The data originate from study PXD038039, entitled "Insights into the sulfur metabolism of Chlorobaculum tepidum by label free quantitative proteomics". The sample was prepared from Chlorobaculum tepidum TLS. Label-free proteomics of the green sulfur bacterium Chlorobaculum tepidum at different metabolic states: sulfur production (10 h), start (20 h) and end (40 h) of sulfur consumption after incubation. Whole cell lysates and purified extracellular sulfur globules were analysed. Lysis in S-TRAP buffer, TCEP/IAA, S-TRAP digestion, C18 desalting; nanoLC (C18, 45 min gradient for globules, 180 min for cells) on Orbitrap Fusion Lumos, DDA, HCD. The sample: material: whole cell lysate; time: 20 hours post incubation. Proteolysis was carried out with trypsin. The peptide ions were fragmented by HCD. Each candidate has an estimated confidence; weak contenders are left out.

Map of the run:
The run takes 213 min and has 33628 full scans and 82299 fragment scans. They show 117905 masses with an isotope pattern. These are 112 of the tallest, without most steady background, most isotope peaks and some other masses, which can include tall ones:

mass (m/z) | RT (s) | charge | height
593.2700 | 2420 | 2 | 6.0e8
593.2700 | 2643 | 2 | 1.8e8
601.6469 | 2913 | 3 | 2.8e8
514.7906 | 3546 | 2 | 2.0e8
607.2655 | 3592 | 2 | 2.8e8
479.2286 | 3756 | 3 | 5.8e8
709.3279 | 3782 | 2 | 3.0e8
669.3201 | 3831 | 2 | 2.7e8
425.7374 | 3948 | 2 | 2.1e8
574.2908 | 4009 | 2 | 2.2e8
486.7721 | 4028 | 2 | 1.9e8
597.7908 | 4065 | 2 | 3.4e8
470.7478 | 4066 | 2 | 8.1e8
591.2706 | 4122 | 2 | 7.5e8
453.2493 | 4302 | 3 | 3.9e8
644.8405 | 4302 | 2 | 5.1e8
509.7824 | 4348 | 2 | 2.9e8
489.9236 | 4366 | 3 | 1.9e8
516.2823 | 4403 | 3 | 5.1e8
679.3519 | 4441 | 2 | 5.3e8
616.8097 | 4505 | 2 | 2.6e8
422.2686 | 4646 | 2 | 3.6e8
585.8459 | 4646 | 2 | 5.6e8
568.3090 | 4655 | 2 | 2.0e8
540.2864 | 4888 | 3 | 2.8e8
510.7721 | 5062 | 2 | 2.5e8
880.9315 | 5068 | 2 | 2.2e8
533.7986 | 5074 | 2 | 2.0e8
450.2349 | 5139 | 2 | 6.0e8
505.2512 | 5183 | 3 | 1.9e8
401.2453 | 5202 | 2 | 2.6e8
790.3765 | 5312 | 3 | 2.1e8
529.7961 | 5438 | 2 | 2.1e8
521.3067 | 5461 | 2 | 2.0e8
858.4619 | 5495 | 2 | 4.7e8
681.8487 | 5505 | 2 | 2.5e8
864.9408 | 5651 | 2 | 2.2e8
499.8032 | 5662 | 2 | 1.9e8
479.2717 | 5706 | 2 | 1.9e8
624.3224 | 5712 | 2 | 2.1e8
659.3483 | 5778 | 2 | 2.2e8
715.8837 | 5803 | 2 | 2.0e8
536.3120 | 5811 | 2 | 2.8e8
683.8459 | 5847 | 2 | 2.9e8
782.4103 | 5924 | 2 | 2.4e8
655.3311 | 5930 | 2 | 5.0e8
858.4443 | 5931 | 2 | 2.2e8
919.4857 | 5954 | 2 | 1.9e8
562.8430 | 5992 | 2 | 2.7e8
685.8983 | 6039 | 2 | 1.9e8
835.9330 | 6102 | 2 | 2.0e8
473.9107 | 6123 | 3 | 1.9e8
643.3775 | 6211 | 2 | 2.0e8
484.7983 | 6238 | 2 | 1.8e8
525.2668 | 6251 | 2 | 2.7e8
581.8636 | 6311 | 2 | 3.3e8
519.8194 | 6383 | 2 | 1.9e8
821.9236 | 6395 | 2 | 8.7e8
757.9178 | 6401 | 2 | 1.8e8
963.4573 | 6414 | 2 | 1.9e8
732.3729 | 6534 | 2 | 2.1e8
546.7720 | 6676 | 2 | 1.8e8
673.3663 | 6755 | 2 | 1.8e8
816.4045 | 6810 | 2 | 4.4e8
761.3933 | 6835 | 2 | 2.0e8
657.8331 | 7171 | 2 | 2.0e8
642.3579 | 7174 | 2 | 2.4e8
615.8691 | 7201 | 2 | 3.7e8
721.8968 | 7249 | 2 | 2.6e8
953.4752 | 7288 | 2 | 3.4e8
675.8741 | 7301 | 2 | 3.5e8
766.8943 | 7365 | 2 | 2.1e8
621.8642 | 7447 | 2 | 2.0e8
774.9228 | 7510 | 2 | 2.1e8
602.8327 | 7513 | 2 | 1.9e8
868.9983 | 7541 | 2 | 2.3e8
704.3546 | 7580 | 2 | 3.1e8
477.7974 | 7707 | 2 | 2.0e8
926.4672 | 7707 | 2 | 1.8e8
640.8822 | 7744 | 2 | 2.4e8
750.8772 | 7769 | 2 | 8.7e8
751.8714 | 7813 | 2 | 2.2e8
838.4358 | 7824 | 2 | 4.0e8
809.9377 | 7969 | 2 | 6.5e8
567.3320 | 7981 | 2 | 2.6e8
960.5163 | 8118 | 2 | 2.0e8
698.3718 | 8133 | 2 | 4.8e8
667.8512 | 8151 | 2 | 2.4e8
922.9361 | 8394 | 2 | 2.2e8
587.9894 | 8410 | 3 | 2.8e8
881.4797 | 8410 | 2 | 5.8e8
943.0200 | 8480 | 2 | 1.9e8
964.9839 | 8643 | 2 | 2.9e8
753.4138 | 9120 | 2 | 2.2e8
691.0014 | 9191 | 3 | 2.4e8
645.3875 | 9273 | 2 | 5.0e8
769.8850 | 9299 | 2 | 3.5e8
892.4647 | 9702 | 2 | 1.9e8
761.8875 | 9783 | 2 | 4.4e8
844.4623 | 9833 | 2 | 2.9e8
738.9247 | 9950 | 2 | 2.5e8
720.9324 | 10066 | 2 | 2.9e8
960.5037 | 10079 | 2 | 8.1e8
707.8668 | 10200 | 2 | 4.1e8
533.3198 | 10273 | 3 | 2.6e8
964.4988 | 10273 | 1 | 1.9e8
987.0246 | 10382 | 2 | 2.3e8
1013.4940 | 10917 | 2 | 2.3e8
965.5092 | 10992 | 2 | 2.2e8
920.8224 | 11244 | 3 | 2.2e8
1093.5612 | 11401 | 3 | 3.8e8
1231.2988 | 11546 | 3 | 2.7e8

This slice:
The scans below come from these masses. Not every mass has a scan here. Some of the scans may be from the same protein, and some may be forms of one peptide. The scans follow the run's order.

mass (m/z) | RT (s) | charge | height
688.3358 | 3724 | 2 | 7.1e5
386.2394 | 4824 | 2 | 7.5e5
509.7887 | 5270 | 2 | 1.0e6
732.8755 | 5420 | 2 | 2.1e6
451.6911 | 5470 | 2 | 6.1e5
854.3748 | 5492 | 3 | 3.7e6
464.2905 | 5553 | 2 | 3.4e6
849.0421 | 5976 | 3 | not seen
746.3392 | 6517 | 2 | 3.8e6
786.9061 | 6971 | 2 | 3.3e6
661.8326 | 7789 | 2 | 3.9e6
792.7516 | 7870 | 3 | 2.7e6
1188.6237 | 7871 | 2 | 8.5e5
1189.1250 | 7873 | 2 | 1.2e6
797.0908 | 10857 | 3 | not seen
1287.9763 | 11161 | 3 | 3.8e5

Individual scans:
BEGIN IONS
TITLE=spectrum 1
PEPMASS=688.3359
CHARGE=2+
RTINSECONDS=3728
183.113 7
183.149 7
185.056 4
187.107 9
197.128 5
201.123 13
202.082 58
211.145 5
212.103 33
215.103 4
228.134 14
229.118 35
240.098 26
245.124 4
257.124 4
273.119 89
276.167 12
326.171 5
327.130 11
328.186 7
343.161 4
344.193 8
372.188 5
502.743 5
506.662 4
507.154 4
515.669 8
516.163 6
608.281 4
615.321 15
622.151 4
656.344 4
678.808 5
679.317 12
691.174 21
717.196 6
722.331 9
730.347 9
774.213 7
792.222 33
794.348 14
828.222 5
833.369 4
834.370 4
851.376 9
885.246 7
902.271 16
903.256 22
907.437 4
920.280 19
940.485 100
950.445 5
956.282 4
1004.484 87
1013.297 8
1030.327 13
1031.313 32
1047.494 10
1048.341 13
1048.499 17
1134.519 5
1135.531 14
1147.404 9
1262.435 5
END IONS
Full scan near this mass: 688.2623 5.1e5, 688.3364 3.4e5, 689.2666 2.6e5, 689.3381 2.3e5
Fragment annotation: y9-CH4SO+ at 940.485; b3+ at 273.119; y9+ at 1004.484; b2+ at 202.082; y6-CH4SO+ at 615.321; y7+ at 794.348; y6+ at 679.317; y7-CH4SO+ at 730.347; a4+ at 344.193; b4+ at 372.188; int(PLD) at 326.171; y9++ at 502.743; y8+ at 907.437; a3+ at 245.124; y5+ at 608.281; b2-NH3+ at 185.056
Call: SNAVPLDASAM[+15.9949]QR [very strong, 99%]

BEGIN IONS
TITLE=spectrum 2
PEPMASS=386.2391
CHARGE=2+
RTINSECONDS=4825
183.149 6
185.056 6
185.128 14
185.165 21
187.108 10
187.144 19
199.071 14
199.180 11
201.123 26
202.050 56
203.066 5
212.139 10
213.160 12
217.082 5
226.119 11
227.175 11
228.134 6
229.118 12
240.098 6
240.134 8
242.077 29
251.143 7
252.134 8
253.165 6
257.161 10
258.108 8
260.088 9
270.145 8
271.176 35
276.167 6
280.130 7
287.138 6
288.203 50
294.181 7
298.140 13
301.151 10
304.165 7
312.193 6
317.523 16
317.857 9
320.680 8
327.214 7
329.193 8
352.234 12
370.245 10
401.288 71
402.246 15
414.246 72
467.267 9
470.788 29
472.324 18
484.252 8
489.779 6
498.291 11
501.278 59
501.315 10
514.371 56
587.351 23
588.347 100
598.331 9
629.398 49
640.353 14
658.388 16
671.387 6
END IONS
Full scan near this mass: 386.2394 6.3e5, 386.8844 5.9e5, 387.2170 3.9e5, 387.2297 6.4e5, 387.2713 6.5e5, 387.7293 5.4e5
Fragment annotation: y3+ at 401.288; y2+ at 288.203; y2-NH3+ at 271.176; y5+ at 587.351; y4+ at 472.324; y6+ at 658.388; b2+ at 185.128; int(ADA) at 258.108; y5++ at 294.181
Call: LADALIR [very strong, 99%]

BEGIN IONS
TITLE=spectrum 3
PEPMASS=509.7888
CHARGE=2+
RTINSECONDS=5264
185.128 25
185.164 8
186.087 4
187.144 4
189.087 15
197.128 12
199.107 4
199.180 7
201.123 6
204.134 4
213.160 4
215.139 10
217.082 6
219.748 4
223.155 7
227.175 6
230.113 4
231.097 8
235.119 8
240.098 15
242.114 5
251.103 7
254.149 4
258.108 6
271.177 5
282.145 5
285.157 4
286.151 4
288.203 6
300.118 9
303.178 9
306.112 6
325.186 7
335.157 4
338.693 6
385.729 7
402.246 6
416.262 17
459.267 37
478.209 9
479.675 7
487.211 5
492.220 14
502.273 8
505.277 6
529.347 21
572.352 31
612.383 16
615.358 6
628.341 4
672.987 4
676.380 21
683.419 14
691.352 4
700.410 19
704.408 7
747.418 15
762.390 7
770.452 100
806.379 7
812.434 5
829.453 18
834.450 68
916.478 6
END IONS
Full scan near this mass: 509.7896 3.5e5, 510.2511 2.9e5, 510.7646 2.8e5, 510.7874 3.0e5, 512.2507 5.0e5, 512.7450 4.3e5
Fragment annotation: y7-CH4SO+ at 770.452; y7+ at 834.450; b2+ at 185.128; y4+ at 529.347; y5+ at 676.380; y3+ at 416.262; y5-CH4SO+ at 612.383; y6+ at 747.418; y6-CH4SO+ at 683.419; y2+ at 303.178; int(M[+15.9949]LLQ) at 502.273; b4-H2O+ at 325.186; y5++ at 338.693; int(SAM[+15.9949]) at 306.112; y2-NH3+ at 286.151; b3-H2O+ at 254.149
Call: AISAM[+15.9949]LLQR [very strong, 99%]

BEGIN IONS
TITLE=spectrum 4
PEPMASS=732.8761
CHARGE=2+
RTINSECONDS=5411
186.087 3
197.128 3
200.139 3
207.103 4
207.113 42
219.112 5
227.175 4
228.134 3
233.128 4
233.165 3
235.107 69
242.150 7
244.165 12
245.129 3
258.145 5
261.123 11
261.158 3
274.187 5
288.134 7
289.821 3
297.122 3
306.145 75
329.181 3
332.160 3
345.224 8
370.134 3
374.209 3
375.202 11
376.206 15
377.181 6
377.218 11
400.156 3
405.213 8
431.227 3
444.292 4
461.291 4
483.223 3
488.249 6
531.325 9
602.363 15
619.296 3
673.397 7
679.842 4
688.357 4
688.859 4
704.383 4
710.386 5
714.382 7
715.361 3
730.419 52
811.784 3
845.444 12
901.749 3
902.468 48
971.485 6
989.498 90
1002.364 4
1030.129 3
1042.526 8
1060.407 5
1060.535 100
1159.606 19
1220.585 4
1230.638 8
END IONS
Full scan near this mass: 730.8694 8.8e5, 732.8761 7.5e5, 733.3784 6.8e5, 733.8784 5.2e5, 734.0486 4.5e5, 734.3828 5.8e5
Fragment annotation: y12+ at 1060.535; y11+ at 989.498; b3+ at 306.145; b2+ at 235.107; y8+ at 730.419; y10+ at 902.468; a2+ at 207.113; y13+ at 1159.606; y6+ at 602.363; y9+ at 845.444; a4+ at 377.218; y5+ at 531.325; b4+ at 405.213; y12-H2O+ at 1042.526; y14+ at 1230.638; y3+ at 345.224; b3-H2O+ at 288.134; int(AVA) at 242.150; y7+ at 673.397; y11-H2O+ at 971.485; int(VAS) at 258.145; y2+ at 274.187; int(FA) at 219.112; y4+ at 444.292; int(AVAS) at 329.181
Call: SFAVASGDGAASVAVR [very strong, 99%]

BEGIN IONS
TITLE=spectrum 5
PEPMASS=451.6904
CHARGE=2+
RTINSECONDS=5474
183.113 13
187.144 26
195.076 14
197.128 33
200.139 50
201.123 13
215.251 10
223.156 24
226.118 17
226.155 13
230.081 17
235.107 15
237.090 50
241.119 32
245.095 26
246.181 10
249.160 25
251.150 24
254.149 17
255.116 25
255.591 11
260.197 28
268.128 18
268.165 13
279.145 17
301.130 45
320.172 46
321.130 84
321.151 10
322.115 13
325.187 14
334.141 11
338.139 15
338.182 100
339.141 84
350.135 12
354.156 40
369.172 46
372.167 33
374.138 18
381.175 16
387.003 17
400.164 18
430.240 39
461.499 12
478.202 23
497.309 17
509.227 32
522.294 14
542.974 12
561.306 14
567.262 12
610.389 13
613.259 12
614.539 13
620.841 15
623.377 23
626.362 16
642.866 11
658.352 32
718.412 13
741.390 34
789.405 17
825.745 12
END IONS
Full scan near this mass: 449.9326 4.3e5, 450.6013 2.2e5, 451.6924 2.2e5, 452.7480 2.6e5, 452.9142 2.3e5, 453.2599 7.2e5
Fragment annotation: nothing assigned
Call: unknown

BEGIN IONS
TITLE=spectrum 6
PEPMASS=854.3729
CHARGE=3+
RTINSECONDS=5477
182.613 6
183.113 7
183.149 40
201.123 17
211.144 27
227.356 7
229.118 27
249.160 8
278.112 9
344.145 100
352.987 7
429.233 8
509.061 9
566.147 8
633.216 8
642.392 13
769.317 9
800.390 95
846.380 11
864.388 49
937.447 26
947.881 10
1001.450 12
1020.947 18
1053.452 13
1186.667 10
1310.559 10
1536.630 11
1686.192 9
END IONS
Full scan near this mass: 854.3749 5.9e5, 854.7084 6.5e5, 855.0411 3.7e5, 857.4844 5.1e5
Fragment annotation: b3+ at 344.145; y7-CH4SO+ at 800.390; y7+ at 864.388; b2+ at 229.118; y8-CH4SO+ at 937.447; a2+ at 201.123; y8+ at 1001.450; y7-H2O+ at 846.380; y11-CH4SO+ at 1310.559; y15++ at 947.881
Call: IDDLPLYNQDDEEHPTESM[+15.9949]QR [strong, 90%]

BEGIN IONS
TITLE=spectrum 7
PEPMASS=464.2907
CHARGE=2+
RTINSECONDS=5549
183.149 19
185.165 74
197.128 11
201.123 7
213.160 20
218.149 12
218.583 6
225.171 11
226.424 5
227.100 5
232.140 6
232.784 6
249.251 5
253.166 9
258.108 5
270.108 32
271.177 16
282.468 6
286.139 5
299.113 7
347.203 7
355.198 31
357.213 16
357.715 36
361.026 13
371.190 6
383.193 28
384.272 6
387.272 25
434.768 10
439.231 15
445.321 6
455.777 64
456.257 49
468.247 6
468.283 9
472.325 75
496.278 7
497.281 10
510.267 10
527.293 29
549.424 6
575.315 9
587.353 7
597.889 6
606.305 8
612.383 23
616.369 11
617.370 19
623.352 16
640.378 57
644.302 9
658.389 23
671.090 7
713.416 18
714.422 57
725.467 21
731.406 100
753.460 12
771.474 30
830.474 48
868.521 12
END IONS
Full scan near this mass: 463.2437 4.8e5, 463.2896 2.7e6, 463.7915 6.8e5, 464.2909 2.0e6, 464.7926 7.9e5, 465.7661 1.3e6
Compared with scan 2, this peptide measures about 156.10 Da heavier. Recurring here: scan 2's y4+, y5+ and y6+.
Fragment annotation: y4+ at 472.325; precursor-NH3++ at 455.777; b6+ at 640.378; b4+ at 456.257; y7+ at 771.474; b5+ at 527.293; y6+ at 658.389; a6+ at 612.383; a7+ at 725.467; y2-NH3+ at 271.177; b6-NH3+ at 623.352; b4-NH3+ at 439.231; b7+ at 753.460; b5-NH3+ at 510.267; b2-NH3+ at 253.166; y5+ at 587.353; int(LADA) at 371.190; int(ADA) at 258.108
Call: RLADALIR [very strong, 99%]

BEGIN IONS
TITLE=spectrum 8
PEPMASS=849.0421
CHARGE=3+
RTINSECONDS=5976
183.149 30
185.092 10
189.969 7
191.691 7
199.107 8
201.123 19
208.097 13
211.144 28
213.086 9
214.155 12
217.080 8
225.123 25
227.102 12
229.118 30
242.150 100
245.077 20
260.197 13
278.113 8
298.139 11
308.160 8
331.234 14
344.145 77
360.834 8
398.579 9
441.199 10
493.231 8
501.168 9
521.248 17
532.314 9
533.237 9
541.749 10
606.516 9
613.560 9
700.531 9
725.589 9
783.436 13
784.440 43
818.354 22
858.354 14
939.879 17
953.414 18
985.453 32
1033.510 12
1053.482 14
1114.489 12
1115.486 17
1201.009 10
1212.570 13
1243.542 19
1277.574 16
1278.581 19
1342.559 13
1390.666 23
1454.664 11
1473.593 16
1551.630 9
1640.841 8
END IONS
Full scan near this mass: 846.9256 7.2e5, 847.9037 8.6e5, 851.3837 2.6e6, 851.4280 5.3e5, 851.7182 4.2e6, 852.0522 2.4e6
Relative to scan 6, this peptide measures about 15.99 Da lighter. The peaks in common include that scan's b2+ and b3+. Moved by the same mass, divided by the ion's charge: scan 6's y8+ to 985.453, y15++ to 939.879.
Fragment annotation: b3+ at 344.145; y8+ at 985.453; b2+ at 229.118; y10+ at 1243.542; a2+ at 201.123; y15++ at 939.879; y4+ at 521.248; y12+ at 1473.593; y14++ at 858.354; y9+ at 1114.489; int(DDLP) at 441.199; y8++ at 493.231
Call: IDDLPLYNQDDEEHPTESMQR [strong, 90%]

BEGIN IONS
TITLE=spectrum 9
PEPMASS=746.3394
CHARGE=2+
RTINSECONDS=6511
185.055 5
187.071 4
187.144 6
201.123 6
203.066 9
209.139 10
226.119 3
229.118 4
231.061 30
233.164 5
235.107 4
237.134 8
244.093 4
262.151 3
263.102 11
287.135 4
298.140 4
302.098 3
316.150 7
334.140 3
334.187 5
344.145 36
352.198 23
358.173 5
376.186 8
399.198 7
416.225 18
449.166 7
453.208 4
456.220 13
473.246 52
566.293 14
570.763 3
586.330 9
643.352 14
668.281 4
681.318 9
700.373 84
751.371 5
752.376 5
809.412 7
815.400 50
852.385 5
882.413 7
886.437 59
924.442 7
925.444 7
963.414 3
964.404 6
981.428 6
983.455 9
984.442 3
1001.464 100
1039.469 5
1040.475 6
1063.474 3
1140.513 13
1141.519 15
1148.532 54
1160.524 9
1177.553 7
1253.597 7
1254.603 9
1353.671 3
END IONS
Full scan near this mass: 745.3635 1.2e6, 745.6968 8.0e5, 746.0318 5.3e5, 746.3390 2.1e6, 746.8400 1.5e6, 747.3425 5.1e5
Fragment annotation: y11+ at 1001.464; y8+ at 700.373; y10+ at 886.437; y12+ at 1148.532; y5+ at 473.246; y9+ at 815.400; b3+ at 344.145; b2+ at 231.061; y4+ at 416.225; y7+ at 643.352; y5-NH3+ at 456.220; int(FD) at 263.102; a2+ at 203.066; y6+ at 586.330; y11-H2O+ at 983.455; int(DLF) at 376.186; int(FDAD) at 449.166; a3+ at 316.150; y4-NH3+ at 399.198; int(DL-CO) at 201.123; int(DL) at 229.118; int(FD-CO) at 235.107; int(ADG) at 244.093; int(DA) at 187.071; int(DAD) at 302.098; y11-NH3+ at 984.442; y2+ at 262.151; int(FDA) at 334.140
Call: DDLFDADGGIGPGSR [very strong, 99%]
Likely interfering peptide: TLHVGEGGMVITDDKDIYDR, 3+, precursor 745.36. Ions: b3+ at 352.198; y3+ at 453.208; y4+ at 566.293; y5+ at 681.318; b8+ at 751.371; y6+ at 809.412; b9+ at 882.413; y7+ at 924.442; y8+ at 1039.469; y9+ at 1140.513; y10+ at 1253.597

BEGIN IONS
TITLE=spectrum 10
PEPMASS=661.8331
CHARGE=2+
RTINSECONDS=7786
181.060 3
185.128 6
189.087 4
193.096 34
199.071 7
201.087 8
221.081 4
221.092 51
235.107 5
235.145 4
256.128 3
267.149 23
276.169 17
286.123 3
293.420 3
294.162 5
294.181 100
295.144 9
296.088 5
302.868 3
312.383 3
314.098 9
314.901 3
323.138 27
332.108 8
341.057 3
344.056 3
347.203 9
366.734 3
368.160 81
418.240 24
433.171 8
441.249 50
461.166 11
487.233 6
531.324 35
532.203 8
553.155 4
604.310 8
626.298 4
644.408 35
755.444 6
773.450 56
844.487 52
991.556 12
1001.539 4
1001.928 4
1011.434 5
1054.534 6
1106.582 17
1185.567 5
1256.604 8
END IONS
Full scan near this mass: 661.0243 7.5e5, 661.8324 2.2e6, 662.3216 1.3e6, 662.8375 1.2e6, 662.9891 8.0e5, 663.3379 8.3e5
Fragment annotation: y7+ at 773.450; y8+ at 844.487; y6+ at 644.408; y5+ at 531.324; y4+ at 418.240; y2+ at 276.169; y10+ at 1106.582; y9+ at 991.556; b4-H2O+ at 461.166; y3+ at 347.203; b3-H2O+ at 314.098; b3+ at 332.108; b5-H2O+ at 532.203; b2-H2O+ at 199.071; y7-H2O+ at 755.444; a2+ at 189.087
Call: ESDFAEIIAATR [very strong, 99%]

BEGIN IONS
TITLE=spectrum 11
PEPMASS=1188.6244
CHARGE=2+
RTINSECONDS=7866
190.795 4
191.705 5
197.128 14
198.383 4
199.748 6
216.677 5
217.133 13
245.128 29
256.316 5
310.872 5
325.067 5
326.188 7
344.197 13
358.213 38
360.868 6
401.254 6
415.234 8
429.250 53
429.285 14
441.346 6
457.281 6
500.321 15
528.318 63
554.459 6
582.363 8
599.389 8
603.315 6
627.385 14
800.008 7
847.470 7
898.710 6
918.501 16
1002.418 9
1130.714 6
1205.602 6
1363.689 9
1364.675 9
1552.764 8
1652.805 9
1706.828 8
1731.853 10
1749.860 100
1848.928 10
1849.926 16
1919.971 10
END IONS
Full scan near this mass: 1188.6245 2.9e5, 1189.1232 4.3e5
Fragment annotation: y18+ at 1749.860; b5+ at 528.318; int(PFIA) at 429.250; y3-NH3+ at 358.213; y2-NH3+ at 245.128; y9+ at 918.501; y19+ isotope at 1849.926; a5+ at 500.321; b2+ at 197.128; a4+ at 429.285; b6+ at 627.385; b3+ at 344.197; y18-H2O+ at 1731.853; y20+ at 1919.971; y19+ at 1848.928; y14+ at 1363.689; y17+ at 1652.805; a6+ at 599.389; y8+ at 847.470; b3-H2O+ at 326.188; y12+ at 1205.602; b4+ at 457.281; y12++ at 603.315
Call: VPFIAVPTTSGTGTEATSNAVISR [strong, 90%]

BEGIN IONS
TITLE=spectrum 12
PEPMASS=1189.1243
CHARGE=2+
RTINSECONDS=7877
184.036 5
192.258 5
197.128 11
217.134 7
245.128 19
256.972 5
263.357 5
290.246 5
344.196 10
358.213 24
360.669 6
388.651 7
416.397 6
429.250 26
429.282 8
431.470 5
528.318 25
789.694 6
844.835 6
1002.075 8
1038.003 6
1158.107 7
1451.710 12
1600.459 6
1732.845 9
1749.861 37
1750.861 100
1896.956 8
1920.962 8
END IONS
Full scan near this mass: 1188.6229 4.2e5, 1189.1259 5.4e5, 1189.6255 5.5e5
Fragment annotation: y18+ isotope at 1750.861; y18+ at 1749.861; int(PFIA) at 429.250; b5+ at 528.318; y3-NH3+ at 358.213; y2-NH3+ at 245.128; b2+ at 197.128; b3+ at 344.196; y18-NH3+ at 1732.845
Call: VPFIAVPTTSGTGTEATSNAVISR selected as M+1 [weak, 55%]

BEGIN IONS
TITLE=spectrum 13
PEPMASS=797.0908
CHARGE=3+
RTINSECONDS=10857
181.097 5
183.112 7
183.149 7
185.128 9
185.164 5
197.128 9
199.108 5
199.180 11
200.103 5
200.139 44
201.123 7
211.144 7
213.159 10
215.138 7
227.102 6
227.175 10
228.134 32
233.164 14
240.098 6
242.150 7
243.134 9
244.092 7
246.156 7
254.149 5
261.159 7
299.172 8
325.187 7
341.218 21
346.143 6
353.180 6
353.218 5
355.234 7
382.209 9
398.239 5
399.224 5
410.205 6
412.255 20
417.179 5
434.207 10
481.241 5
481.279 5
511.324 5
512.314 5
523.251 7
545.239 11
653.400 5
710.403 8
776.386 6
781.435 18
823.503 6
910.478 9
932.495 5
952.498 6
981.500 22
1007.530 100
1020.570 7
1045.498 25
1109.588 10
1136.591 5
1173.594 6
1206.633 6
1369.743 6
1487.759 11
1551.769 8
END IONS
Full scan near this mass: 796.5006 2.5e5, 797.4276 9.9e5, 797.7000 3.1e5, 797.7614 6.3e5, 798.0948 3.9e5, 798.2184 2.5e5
Fragment annotation: y8+ at 1007.530; a2+ at 200.139; b2+ at 228.134; b3+ at 341.218; b4+ at 412.255; y6+ at 781.435; int(FI-CO) at 233.164; int(IL-CO) at 199.180; int(PTM[+15.9949]AQ) at 545.239; y13-CH4SO+ at 1487.759; int(IL) at 227.175; int(VL) at 213.159; y7+ at 910.478; int(LA) at 185.128; int(VP) at 197.128; y5+ at 710.403; y13+ at 1551.769; int(IQ) at 242.150; int(FI) at 261.159; y10+ at 1206.633; int(PTM[+15.9949]) at 346.143; int(PE) at 227.102; y13++ at 776.386; int(PTM[+15.9949]A) at 417.179; int(PT-H2O) at 181.097; int(AVLD) at 399.224; b5+ at 511.324; int(VL-CO) at 185.164; int(PT) at 199.108; int(AQ) at 200.103
Call: NILAVLDVPTM[+15.9949]AQPEAFIQFR [very strong, 99%]

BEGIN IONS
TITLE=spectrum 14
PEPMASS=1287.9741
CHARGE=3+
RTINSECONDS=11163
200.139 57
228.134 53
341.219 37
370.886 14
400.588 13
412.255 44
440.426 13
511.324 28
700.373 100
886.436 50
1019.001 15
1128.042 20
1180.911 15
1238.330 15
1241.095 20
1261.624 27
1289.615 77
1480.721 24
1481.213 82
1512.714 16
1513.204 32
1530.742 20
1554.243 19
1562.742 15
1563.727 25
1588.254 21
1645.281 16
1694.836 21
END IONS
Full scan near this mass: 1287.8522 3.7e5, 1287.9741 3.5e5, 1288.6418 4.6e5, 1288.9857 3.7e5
Against scan 13, the neutral mass is about 1472.65 Da heavier. The peaks in common include scan 13's b2+, b3+, b4+ and b5+. Moved by the same mass, divided by the ion's charge: scan 13's y13++ to 1512.714 (y28++ here).
Fragment annotation: y8+ at 700.373; y28-CH4SO++ isotope at 1481.213; a2+ at 200.139; b2+ at 228.134; y10+ at 886.436; b4+ at 412.255; b3+ at 341.219; y28++ isotope at 1513.204; b5+ at 511.324; y13+ at 1261.624; y28-CH4SO++ at 1480.721; y28++ at 1512.714
Call: NILAVLDVPTM[+15.9949]AQPEAFIQFRDDLFDADGGIGPGSR [weak, 60%]

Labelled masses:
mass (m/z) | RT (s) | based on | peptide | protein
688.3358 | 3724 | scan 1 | SNAVPLDASAM[+15.9949]QR | Alcohol dehydrogenase, iron-containing (Q8KDU3)
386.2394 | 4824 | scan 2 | LADALIR | NADPH-dependent FMN reductase-like domain-containing protein (Q8KCF9)
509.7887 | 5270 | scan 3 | AISAM[+15.9949]LLQR | Alcohol dehydrogenase, iron-containing (Q8KDU3)
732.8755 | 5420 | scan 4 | SFAVASGDGAASVAVR | Alcohol dehydrogenase, iron-containing (Q8KDU3)
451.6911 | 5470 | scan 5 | no label | -
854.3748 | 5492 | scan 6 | IDDLPLYNQDDEEHPTESM[+15.9949]QR | NADPH-dependent FMN reductase-like domain-containing protein (Q8KCF9)
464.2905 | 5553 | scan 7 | RLADALIR | NADPH-dependent FMN reductase-like domain-containing protein (Q8KCF9)
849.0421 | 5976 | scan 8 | IDDLPLYNQDDEEHPTESMQR | NADPH-dependent FMN reductase-like domain-containing protein (Q8KCF9)
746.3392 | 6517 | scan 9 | DDLFDADGGIGPGSR | NADPH-dependent FMN reductase-like domain-containing protein (Q8KCF9)
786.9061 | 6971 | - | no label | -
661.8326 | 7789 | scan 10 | ESDFAEIIAATR | Alcohol dehydrogenase, iron-containing (Q8KDU3)
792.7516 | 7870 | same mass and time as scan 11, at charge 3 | VPFIAVPTTSGTGTEATSNAVISR | Alcohol dehydrogenase, iron-containing (Q8KDU3)
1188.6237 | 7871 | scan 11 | VPFIAVPTTSGTGTEATSNAVISR | Alcohol dehydrogenase, iron-containing (Q8KDU3)
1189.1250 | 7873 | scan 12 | VPFIAVPTTSGTGTEATSNAVISR selected as M+1 (uncertain) | Alcohol dehydrogenase, iron-containing (Q8KDU3), if the peptide is right
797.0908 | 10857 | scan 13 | NILAVLDVPTM[+15.9949]AQPEAFIQFR | NADPH-dependent FMN reductase-like domain-containing protein (Q8KCF9)
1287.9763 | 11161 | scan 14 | NILAVLDVPTM[+15.9949]AQPEAFIQFRDDLFDADGGIGPGSR (uncertain) | NADPH-dependent FMN reductase-like domain-containing protein (Q8KCF9), if the peptide is right

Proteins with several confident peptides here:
- Scans 1, 3, 4, 10 and 11: 5 peptides of Alcohol dehydrogenase, iron-containing (CT0951, Q8KDU3). These scans cover residues 97-105, 126-149, 222-237, 351-362 and 365-377 of its 383 residues. Scan 12 may belong here too.
- Scans 2, 6, 7, 8, 9 and 13: 5 peptides of NADPH-dependent FMN reductase-like domain-containing protein (CT1462, Q8KCF9). These scans cover residues 21-28, 41-61 and 129-164 of its 187 residues. Scan 14 may belong here too.